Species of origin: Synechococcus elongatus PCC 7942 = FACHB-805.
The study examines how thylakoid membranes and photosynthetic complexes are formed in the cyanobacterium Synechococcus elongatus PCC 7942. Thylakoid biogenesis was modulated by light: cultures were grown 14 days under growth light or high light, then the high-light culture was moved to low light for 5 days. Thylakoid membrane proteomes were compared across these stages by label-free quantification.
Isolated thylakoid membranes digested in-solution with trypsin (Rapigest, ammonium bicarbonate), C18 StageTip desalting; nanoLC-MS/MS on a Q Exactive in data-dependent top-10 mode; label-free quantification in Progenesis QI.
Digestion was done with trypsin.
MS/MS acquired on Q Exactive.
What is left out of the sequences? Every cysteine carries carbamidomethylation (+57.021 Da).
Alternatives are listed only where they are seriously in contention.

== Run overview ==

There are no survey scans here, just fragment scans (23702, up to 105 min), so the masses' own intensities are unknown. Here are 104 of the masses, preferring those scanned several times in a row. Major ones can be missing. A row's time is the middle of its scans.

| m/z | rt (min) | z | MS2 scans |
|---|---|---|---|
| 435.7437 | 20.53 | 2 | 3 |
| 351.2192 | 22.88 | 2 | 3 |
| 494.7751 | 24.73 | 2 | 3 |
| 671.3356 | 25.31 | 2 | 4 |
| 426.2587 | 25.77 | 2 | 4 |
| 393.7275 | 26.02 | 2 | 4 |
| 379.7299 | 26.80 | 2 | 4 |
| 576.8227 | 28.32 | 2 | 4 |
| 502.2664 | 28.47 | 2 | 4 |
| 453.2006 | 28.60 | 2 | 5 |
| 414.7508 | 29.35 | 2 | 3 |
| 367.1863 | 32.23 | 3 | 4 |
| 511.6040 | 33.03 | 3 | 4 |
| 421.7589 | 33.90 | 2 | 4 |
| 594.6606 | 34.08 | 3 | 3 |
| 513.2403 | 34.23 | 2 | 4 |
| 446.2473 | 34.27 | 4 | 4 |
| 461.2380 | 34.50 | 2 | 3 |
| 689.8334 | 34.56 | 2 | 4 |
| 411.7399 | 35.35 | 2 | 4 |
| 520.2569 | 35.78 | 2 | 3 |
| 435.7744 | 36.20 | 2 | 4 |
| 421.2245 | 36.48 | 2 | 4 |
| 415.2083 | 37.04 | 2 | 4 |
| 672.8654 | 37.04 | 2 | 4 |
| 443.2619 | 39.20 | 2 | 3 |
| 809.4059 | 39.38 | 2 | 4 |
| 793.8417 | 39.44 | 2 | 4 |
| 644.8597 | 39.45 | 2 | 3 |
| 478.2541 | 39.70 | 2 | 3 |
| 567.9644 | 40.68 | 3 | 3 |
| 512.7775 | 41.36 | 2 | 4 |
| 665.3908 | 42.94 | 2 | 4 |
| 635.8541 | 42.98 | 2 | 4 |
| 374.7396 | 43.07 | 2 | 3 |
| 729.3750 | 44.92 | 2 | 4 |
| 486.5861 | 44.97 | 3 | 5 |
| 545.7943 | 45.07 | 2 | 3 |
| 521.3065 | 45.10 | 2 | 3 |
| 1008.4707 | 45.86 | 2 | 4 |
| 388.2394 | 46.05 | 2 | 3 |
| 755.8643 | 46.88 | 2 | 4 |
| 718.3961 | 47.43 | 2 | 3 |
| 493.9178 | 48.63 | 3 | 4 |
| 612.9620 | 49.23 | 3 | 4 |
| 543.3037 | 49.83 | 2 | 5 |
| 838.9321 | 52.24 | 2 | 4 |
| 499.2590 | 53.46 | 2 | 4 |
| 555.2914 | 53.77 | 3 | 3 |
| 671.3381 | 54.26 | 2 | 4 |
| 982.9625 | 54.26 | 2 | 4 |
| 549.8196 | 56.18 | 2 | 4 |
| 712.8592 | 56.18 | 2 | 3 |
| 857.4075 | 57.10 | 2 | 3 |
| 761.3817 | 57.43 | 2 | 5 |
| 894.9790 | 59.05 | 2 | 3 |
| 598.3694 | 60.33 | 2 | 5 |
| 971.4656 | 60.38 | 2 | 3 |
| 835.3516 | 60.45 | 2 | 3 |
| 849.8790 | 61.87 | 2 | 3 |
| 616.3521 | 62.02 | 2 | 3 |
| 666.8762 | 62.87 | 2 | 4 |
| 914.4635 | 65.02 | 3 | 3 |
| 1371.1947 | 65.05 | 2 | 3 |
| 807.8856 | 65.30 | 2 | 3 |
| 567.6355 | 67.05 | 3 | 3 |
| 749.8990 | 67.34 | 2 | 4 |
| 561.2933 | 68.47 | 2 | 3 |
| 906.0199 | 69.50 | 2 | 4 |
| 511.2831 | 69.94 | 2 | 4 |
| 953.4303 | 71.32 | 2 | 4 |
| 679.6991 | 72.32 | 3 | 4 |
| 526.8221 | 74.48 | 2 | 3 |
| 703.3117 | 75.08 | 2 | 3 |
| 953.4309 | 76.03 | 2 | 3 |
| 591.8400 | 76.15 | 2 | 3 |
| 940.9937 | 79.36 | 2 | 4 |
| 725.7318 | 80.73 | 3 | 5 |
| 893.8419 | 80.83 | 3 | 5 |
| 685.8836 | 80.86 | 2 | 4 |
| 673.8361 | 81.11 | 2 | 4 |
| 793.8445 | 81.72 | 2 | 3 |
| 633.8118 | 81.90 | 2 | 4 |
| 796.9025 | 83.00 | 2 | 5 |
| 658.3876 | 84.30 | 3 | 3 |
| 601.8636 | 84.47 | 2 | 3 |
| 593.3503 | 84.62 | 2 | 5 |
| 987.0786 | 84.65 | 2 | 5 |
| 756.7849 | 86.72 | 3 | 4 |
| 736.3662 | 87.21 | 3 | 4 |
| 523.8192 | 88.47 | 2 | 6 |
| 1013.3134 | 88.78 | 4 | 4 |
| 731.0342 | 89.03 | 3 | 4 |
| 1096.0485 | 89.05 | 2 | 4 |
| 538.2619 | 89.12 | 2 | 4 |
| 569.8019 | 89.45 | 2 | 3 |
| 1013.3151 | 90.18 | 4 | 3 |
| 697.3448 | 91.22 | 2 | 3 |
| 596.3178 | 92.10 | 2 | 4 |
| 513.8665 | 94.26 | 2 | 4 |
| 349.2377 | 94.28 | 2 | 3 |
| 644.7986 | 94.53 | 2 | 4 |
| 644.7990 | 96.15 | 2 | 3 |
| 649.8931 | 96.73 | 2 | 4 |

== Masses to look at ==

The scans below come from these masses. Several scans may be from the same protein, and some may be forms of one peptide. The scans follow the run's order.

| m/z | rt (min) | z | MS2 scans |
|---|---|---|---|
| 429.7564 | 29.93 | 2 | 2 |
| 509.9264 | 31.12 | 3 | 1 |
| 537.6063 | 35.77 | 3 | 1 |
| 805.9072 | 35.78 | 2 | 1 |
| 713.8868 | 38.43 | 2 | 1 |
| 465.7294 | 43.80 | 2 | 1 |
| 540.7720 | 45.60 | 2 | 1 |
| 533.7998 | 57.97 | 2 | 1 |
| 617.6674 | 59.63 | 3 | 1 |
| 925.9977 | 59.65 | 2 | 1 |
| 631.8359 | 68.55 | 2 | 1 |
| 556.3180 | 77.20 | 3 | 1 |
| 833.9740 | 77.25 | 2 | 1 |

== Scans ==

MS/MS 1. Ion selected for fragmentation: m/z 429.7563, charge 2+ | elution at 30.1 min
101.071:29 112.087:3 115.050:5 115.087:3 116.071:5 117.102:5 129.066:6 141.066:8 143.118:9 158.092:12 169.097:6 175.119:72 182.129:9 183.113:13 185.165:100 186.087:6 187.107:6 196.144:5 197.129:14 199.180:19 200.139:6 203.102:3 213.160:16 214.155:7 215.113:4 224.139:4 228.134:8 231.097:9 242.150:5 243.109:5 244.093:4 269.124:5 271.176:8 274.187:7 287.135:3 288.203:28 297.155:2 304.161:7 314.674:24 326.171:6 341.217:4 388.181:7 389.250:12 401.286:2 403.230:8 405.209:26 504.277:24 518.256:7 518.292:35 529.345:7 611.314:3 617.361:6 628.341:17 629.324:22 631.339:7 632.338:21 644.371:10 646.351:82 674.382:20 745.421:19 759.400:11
Ions assigned: 175.119: y1, 304.161: y2, 405.209: y3, 518.292: y4, 646.351: y5, 745.421: y6, 213.160: b2, 341.217: b3, 158.092: y1-NH3, 287.135: y2-NH3, 388.181: y3-NH3, 628.341: y5-H2O, 629.324: y5-NH3, 314.674: y5-H2O++, 185.165: a2, 200.139: int(VQ-CO), 203.102: int(TE-CO), 214.155: int(QL-CO), 228.134: int(VQ), 231.097: int(TE), 242.150: int(QL), 101.071: imm. Q, 112.087: imm. R-NH3
Sequence: LVQLTER (prob. 99%)
Protein: NAD(P)H-quinone oxidoreductase chain 4 2 (ndhD2, Q31LR3)

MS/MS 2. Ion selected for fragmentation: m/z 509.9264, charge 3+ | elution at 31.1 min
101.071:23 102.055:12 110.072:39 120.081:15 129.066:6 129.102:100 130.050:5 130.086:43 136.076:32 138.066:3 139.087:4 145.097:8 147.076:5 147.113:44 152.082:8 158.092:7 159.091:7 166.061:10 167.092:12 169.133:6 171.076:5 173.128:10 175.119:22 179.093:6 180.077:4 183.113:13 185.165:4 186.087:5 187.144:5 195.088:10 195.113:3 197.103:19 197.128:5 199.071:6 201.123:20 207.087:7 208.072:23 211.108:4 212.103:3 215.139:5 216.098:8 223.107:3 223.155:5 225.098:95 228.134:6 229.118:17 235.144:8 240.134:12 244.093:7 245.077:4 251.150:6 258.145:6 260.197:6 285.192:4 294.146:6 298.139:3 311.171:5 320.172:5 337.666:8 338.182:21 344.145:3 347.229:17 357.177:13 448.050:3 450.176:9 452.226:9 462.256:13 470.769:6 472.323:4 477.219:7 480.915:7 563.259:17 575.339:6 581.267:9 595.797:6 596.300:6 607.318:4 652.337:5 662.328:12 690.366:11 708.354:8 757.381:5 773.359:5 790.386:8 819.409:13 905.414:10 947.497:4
Ions assigned: 147.113: y1, 260.197: y2, 347.229: y3, 462.256: y4, 575.339: y5, 690.366: y6, 819.409: y7, 947.497: y8, 595.797: y10++, 652.337: y11++, 480.915: y12+++, 225.098: b2, 338.182: b3, 452.226: b4, 581.267: b5, 477.219: b8++, 129.102: y1-H2O, 130.086: y1-NH3, 207.087: b2-H2O, 320.172: b3-H2O, 563.259: b5-H2O, 197.103: a2, 344.145: int(DLD), 357.177: int(LNE), 102.055: imm. E, 110.072: imm. H, 596.300: y10++ M+1
Sequence: SHLNEKEDLDSLK (prob. 99%)
Protein: Small ribosomal subunit protein bS1 (rpsA, O33698)

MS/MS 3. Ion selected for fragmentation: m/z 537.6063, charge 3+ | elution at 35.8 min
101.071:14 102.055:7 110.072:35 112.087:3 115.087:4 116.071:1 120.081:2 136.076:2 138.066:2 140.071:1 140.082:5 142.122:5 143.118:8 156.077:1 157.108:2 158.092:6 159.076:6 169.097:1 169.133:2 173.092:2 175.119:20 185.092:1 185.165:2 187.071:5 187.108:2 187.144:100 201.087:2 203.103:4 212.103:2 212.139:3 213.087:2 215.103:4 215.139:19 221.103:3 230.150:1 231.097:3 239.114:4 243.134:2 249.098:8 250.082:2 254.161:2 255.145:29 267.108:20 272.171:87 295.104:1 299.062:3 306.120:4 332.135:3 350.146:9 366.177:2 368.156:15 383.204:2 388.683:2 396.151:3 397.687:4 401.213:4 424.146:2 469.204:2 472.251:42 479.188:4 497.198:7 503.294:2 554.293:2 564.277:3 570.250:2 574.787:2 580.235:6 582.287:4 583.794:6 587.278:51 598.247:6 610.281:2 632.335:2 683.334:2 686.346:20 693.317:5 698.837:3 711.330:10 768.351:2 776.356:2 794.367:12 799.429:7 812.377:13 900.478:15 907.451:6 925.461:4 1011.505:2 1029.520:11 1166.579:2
Ions assigned: 175.119: y1, 272.171: y2, 401.213: y3, 472.251: y4, 587.278: y5, 686.346: y6, 799.429: y7, 900.478: y8, 1029.520: y9, 1166.579: y10, 583.794: y10++, 698.837: y12++, 215.139: b2, 582.287: b5, 711.330: b6, 812.377: b7, 925.461: b8, 157.108: y1-H2O, 158.092: y1-NH3, 254.161: y2-H2O, 255.145: y2-NH3, 383.204: y3-H2O, 570.250: y5-NH3, 1011.505: y9-H2O, 574.787: y10-H2O++, 564.277: b5-H2O, 693.317: b6-H2O, 794.367: b7-H2O, 397.687: b7-H2O++, 907.451: b8-H2O, 187.144: a2, 554.293: a5, 683.334: a6, 159.076: int(DA-CO), 173.092: int(AE-CO), 187.071: int(DA), 187.108: int(VD-CO), 201.087: int(AE), 203.103: int(TE-CO), 213.087: int(TE-H2O), 215.103: int(VD), 231.097: int(TE), 239.114: int(EH-CO), 249.098: int(EH-H2O), 267.108: int(EH), 350.146: int(TEH-H2O), 368.156: int(TEH), 396.151: int(EHE), 497.198: int(TEHE), 102.055: imm. E, 110.072: imm. H, 112.087: imm. R-NH3
Sequence: TLTEHETLVDAEPR (prob. 99%)
Protein: NAD(P)H-quinone oxidoreductase chain 4 2 (ndhD2, Q31LR3)

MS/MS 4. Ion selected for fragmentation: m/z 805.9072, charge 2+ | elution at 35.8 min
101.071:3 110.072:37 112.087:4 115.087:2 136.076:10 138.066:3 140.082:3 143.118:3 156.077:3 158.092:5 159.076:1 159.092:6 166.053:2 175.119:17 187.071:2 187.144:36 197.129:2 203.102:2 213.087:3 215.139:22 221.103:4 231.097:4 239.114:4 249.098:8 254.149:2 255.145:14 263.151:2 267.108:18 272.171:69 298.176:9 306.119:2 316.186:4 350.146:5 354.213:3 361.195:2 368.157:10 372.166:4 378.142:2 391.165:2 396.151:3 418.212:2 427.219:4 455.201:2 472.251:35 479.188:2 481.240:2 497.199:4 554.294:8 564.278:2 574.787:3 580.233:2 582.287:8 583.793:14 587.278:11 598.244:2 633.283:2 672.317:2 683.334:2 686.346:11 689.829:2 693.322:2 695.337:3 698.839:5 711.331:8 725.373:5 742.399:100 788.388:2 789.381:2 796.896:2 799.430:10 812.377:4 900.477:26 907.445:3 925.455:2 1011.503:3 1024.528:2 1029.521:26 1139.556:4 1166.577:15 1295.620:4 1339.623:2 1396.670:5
Same neutral mass as scan 3, in a different charge state and at about the same time. Recurring here: that scan's y5, y6, y7, y8, y9, y10, y10++ and y12++.
Ions assigned: 175.119: y1, 272.171: y2, 472.251: y4, 587.278: y5, 686.346: y6, 799.430: y7, 900.477: y8, 1029.521: y9, 1166.577: y10, 583.793: y10++, 1295.620: y11, 1396.670: y12, 698.839: y12++, 215.139: b2, 316.186: b3, 582.287: b5, 711.331: b6, 812.377: b7, 925.455: b8, 1024.528: b9, 1139.556: b10, 158.092: y1-NH3, 255.145: y2-NH3, 1011.503: y9-H2O, 574.787: y10-H2O++, 689.829: y12-H2O++, 197.129: b2-H2O, 298.176: b3-H2O, 427.219: b4-H2O, 564.278: b5-H2O, 693.322: b6-H2O, 907.445: b8-H2O, 187.144: a2, 554.294: a5, 683.334: a6, 796.896: p-H2O++, 159.076: int(DA-CO), 187.071: int(DA), 203.102: int(TE-CO), 213.087: int(TE-H2O), 231.097: int(TE), 239.114: int(EH-CO), 249.098: int(EH-H2O), 267.108: int(EH), 350.146: int(TEH-H2O), 368.157: int(TEH), 378.142: int(EHE-H2O), 396.151: int(EHE), 481.240: int(LTEH), 497.199: int(TEHE), 110.072: imm. H, 112.087: imm. R-NH3
Sequence: TLTEHETLVDAEPR (prob. 99%)
Protein: NAD(P)H-quinone oxidoreductase chain 4 2 (ndhD2, Q31LR3)

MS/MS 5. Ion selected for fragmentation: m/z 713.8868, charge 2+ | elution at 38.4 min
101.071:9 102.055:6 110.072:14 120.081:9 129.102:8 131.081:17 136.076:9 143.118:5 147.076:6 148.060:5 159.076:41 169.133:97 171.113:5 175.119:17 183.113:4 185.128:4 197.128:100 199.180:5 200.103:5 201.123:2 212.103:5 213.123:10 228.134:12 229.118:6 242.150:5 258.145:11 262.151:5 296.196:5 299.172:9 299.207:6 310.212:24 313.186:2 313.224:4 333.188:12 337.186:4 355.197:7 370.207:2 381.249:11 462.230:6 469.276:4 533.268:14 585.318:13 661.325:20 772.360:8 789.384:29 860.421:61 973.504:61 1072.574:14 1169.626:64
Ions assigned: 175.119: y1, 262.151: y2, 333.188: y3, 462.230: y4, 533.268: y5, 661.325: y6, 789.384: y7, 860.421: y8, 973.504: y9, 1072.574: y10, 1169.626: y11, 585.318: y11++, 159.076: b2, 258.145: b3, 355.197: b4, 772.360: y7-NH3, 337.186: b4-H2O, 131.081: a2, 143.118: int(AV-CO), 169.133: int(VP-CO), 171.113: int(AV), 185.128: int(IA), 197.128: int(VP), 200.103: int(AQ), 296.196: int(VPV), 310.212: int(PVI), 313.186: int(IAQ), 381.249: int(PVIA), 101.071: imm. Q, 102.055: imm. E
Sequence: SAVPVIAQQAEASR (prob. 99%)
Protein: NAD(P)H-quinone oxidoreductase chain 4 2 (ndhD2, Q31LR3)

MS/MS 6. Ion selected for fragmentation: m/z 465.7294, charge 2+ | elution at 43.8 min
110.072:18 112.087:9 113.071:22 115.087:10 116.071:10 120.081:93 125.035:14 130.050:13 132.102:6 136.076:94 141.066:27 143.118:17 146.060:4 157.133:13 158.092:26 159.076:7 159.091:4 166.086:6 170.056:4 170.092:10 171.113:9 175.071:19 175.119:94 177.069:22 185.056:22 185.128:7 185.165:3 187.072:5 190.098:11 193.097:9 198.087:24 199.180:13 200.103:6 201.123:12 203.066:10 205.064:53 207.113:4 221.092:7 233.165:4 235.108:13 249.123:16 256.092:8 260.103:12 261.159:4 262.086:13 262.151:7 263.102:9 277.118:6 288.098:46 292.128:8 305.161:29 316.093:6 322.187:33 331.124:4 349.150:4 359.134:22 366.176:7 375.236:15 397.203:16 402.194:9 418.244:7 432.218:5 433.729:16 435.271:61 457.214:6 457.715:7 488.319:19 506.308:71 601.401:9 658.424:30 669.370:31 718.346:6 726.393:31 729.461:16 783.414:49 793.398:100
Ions assigned: 175.119: y1, 322.187: y2, 435.271: y3, 506.308: y4, 669.370: y5, 726.393: y6, 783.414: y7, 205.064: b2, 262.086: b3, 158.092: y1-NH3, 305.161: y2-NH3, 418.244: y3-NH3, 141.066: b2-CH4SO, 198.087: b3-CH4SO, 177.069: a2, 433.729: p-CH4SO++, 457.214: p-NH3++, 157.133: int(AL-CO), 185.128: int(AL), 193.097: int(GY-CO), 207.113: int(YA-CO), 221.092: int(GY), 233.165: int(LF-CO), 235.108: int(YA), 261.159: int(LF), 292.128: int(GYA), 349.150: int(GGYA), 112.087: imm. R-NH3, 120.081: imm. F, 136.076: imm. Y, 457.715: p-NH3++ M+1
Sequence: M(ox)GGYALFR (prob. 99%)
Protein: NAD(P)H-quinone oxidoreductase chain 4 2 (ndhD2, Q31LR3)

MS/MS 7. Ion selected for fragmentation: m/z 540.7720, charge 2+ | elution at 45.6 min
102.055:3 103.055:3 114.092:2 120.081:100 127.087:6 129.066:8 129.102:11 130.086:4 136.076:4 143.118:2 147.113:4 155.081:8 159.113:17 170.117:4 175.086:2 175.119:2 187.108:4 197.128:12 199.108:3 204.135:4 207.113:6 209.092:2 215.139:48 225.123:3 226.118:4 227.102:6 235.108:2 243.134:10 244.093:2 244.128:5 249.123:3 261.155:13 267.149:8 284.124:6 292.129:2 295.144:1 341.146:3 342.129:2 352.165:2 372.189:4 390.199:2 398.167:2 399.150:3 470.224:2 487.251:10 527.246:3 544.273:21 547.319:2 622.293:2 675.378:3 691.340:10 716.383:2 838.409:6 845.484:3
Ions assigned: 147.113: y1, 261.155: y2, 487.251: y4, 244.128: y4++, 544.273: y5, 838.409: y7, 243.134: b2, 390.199: b3, 691.340: b6, 129.102: y1-H2O, 130.086: y1-NH3, 470.224: y4-NH3, 527.246: y5-NH3, 225.123: b2-H2O, 372.189: b3-H2O, 102.055: a1, 215.139: a2, 127.087: int(GP-CO), 155.081: int(GP), 199.108: int(PE-CO), 209.092: int(PE-H2O), 227.102: int(PE), 244.093: int(EN), 267.149: int(FF-CO), 284.124: int(GPE), 295.144: int(FF), 341.146: int(PEN), 352.165: int(FFG), 398.167: int(GPEN), 120.081: imm. F
Sequence: EIFFGPENK (prob. 99%)
Protein: NAD(P)H-quinone oxidoreductase chain 4 2 (ndhD2, Q31LR3)

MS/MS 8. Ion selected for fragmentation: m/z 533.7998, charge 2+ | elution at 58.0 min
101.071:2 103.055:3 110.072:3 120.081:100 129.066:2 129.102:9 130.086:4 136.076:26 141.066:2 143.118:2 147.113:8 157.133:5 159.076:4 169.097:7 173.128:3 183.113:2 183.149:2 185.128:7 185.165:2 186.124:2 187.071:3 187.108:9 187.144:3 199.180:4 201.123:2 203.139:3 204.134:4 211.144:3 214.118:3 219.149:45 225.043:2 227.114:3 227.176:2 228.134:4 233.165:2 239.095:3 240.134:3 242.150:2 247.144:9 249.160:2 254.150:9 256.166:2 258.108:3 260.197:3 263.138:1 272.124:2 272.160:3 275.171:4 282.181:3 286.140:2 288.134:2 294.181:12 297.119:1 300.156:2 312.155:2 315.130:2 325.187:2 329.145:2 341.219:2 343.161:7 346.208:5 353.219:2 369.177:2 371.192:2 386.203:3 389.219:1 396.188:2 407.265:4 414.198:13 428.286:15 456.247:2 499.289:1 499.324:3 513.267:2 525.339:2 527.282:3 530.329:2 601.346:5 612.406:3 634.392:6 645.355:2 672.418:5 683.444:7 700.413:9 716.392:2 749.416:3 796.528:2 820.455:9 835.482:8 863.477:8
Ions assigned: 147.113: y1, 294.181: y2, 407.265: y3, 634.392: y6, 749.416: y7, 820.455: y8, 247.144: b2, 129.102: y1-H2O, 130.086: y1-NH3, 219.149: a2, 228.134: int(VGA), 242.150: int(GAI), 272.124: int(DVG), 286.140: int(VAD), 341.219: int(VGAI), 343.161: int(ADVG), 389.219: int(GAIF), 120.081: imm. F
Sequence: FVADVGAIFK (prob. 75%)
Protein: Small ribosomal subunit protein bS1 (rpsA, O33698), if the peptide is right

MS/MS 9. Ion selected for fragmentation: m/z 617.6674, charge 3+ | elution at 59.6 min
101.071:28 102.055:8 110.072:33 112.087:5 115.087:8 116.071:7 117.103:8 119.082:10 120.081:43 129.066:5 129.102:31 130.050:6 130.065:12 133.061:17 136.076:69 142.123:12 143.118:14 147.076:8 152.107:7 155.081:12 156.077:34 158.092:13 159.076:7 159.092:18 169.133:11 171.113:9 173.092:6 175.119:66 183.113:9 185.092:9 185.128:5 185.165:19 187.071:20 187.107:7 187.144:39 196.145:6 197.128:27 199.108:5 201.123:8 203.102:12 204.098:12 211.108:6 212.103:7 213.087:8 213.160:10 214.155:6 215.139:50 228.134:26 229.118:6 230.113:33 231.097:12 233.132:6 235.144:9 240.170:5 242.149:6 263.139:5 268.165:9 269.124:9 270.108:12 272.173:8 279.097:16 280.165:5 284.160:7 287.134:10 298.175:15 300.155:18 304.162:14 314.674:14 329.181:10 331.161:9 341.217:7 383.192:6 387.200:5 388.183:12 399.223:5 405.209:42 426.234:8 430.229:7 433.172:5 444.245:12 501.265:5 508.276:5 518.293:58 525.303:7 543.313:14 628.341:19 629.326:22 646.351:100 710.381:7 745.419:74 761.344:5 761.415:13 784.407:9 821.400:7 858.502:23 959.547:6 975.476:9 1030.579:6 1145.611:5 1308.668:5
Compared with scan 1, this peptide measures about 992.48 Da heavier. Shared peaks include that scan's y1, y2, y3, y4, y5 and y6.
Ions assigned: 175.119: y1, 304.162: y2, 405.209: y3, 518.293: y4, 646.351: y5, 745.419: y6, 858.502: y7, 959.547: y8, 1030.579: y9, 1145.611: y10, 1308.668: y11, 215.139: b2, 444.245: b4, 543.313: b5, 821.400: b7, 158.092: y1-NH3, 287.134: y2-NH3, 387.200: y3-H2O, 388.183: y3-NH3, 501.265: y4-NH3, 628.341: y5-H2O, 629.326: y5-NH3, 314.674: y5-H2O++, 197.128: b2-H2O, 298.175: b3-H2O, 426.234: b4-H2O, 525.303: b5-H2O, 975.476: b9-H2O, 187.144: a2, 155.081: int(AT-H2O), 159.076: int(DA-CO), 173.092: int(AT), 185.092: int(TT-H2O), 185.165: int(LV-CO), 187.071: int(DA), 203.102: int(TT), 212.103: int(TQ-H2O), 213.087: int(TE-H2O), 213.160: int(LV), 214.155: int(QL-CO), 228.134: int(QV), 230.113: int(TQ), 231.097: int(TE), 235.144: int(VY-CO), 242.149: int(QL), 263.139: int(VY), 279.097: int(YD), 329.181: int(TQV), 331.161: int(TTQ), 341.217: int(LVQ), 430.229: int(TTQV), 101.071: imm. Q, 102.055: imm. E, 112.087: imm. R-NH3, 136.076: imm. Y
Sequence: LTTQVYDATLVQLTER (prob. 99%)
Protein: NAD(P)H-quinone oxidoreductase chain 4 2 (ndhD2, Q31LR3)

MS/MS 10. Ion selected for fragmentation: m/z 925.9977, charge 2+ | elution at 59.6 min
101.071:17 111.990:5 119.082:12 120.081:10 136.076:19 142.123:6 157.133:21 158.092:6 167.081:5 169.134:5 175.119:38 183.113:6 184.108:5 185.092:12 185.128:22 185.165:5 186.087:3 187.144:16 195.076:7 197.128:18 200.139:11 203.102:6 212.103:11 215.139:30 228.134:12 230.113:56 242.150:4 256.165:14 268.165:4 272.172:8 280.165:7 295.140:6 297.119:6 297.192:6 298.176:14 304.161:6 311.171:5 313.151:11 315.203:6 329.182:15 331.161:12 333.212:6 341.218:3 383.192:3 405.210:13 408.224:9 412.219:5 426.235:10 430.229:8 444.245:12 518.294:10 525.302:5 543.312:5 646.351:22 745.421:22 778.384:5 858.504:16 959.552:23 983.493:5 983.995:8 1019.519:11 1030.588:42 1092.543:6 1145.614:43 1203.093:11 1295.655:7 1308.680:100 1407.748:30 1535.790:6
Same neutral mass as scan 9, at another charge and at about the same time. Recurring here: that scan's y4, y5, y6, y7, y8, y9, y10 and y11.
Ions assigned: 175.119: y1, 304.161: y2, 405.210: y3, 518.294: y4, 646.351: y5, 745.421: y6, 858.504: y7, 959.552: y8, 1030.588: y9, 1145.614: y10, 1308.680: y11, 1407.748: y12, 215.139: b2, 444.245: b4, 543.312: b5, 158.092: y1-NH3, 197.128: b2-H2O, 298.176: b3-H2O, 426.235: b4-H2O, 525.302: b5-H2O, 187.144: a2, 185.092: int(TT-H2O), 200.139: int(QV-CO), 203.102: int(TT), 212.103: int(TQ-H2O), 228.134: int(QV), 230.113: int(TQ), 242.150: int(QL), 311.171: int(TQV-H2O), 313.151: int(TTQ-H2O), 329.182: int(TQV), 331.161: int(TTQ), 341.218: int(LVQ), 430.229: int(TTQV), 101.071: imm. Q, 136.076: imm. Y
Sequence: LTTQVYDATLVQLTER (prob. 99%)
Protein: NAD(P)H-quinone oxidoreductase chain 4 2 (ndhD2, Q31LR3)

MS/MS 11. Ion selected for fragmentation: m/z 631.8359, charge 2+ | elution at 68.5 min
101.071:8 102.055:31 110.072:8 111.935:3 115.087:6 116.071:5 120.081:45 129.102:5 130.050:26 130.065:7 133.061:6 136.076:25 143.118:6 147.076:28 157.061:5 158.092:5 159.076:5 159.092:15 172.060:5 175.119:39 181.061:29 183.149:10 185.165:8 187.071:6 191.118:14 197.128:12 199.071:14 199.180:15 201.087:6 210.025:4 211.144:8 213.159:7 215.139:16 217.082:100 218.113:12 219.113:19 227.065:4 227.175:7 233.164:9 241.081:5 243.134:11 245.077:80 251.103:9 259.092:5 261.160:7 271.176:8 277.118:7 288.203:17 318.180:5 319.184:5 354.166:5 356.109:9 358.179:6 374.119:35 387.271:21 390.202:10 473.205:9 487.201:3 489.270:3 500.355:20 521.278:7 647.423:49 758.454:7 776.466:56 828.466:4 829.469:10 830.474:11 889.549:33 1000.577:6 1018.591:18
Ions assigned: 175.119: y1, 288.203: y2, 387.271: y3, 500.355: y4, 647.423: y5, 776.466: y6, 889.549: y7, 1018.591: y8, 245.077: b2, 374.119: b3, 487.201: b4, 158.092: y1-NH3, 271.176: y2-NH3, 758.454: y6-H2O, 1000.577: y8-H2O, 227.065: b2-H2O, 356.109: b3-H2O, 217.082: a2, 185.165: int(LV-CO), 213.159: int(LV), 215.139: int(EL-CO), 233.164: int(FL-CO), 241.081: int(EE-H2O), 243.134: int(EL), 259.092: int(EE), 261.160: int(FL), 277.118: int(EF), 390.202: int(LEF), 489.270: int(EFLV), 102.055: imm. E, 120.081: imm. F
Sequence: DEELEFLVIR (prob. 99%)
Protein: Small ribosomal subunit protein bS1 (rpsA, O33698)

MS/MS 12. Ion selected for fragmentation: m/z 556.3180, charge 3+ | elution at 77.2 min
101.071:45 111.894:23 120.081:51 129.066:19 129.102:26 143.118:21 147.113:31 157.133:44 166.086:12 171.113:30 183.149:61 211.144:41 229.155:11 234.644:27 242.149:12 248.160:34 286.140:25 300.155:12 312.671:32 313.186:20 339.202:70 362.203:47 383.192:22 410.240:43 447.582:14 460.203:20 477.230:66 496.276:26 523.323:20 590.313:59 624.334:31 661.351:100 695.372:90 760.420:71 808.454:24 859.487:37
Ions assigned: 147.113: y1, 248.160: y2, 362.203: y3, 477.230: y4, 590.313: y5, 661.351: y6, 760.420: y7, 859.487: y8, 171.113: b2, 286.140: b3, 383.192: b4, 496.276: b5, 624.334: b6, 695.372: b7, 808.454: b8, 129.102: y1-H2O, 460.203: y4-NH3, 143.118: a2, 183.149: int(PI-CO), 211.144: int(PI), 242.149: int(IQ), 300.155: int(AID), 313.186: int(IQA), 339.202: int(PIQ), 410.240: int(PIQA), 523.323: int(PIQAL), 101.071: imm. Q
Sequence: IGDPIQALVVAIDNTK (prob. 99%)
Protein: Small ribosomal subunit protein bS1 (rpsA, O33698)

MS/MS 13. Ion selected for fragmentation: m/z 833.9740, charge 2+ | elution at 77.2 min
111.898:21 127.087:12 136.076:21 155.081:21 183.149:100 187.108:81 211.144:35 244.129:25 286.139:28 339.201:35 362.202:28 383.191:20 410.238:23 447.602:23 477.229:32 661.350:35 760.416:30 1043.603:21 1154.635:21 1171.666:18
Same neutral mass as scan 12, at another charge and at about the same time. The peaks in common include that scan's b3, b4, y3, y4, y6 and y7.
Ions assigned: 362.202: y3, 477.229: y4, 661.350: y6, 760.416: y7, 1043.603: y10, 1171.666: y11, 286.139: b3, 383.191: b4, 1154.635: y11-NH3, 339.201: int(PIQ), 410.238: int(PIQA)
Sequence: IGDPIQALVVAIDNTK (prob. 99%)
Protein: Small ribosomal subunit protein bS1 (rpsA, O33698)

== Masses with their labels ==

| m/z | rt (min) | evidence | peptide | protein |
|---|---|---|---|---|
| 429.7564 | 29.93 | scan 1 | LVQLTER | ndhD2 |
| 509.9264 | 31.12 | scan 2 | SHLNEKEDLDSLK | rpsA |
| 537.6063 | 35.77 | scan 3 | TLTEHETLVDAEPR | ndhD2 |
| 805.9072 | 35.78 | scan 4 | TLTEHETLVDAEPR | ndhD2 |
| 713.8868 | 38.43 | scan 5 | SAVPVIAQQAEASR | ndhD2 |
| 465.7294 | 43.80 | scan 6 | M(ox)GGYALFR | ndhD2 |
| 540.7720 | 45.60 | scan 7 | EIFFGPENK | ndhD2 |
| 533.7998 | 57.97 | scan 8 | FVADVGAIFK (uncertain) | rpsA, if the peptide is right |
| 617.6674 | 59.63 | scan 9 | LTTQVYDATLVQLTER | ndhD2 |
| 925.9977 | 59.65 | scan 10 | LTTQVYDATLVQLTER | ndhD2 |
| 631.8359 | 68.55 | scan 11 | DEELEFLVIR | rpsA |
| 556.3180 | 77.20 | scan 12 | IGDPIQALVVAIDNTK | rpsA |
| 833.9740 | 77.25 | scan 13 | IGDPIQALVVAIDNTK | rpsA |

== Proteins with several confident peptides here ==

- Scans 1, 3, 4, 5, 6, 7, 9 and 10: 6 peptides of NAD(P)H-quinone oxidoreductase chain 4 2 (ndhD2, Q31LR3). These scans cover residues 259-266, 442-464, 485-500 and 503-516 of its 534 residues.
- Scans 2, 11, 12 and 13: 3 peptides of Small ribosomal subunit protein bS1 (rpsA, O33698). These scans cover residues 75-84, 144-156 and 238-253 of its 295 residues. Scan 8 may belong here too.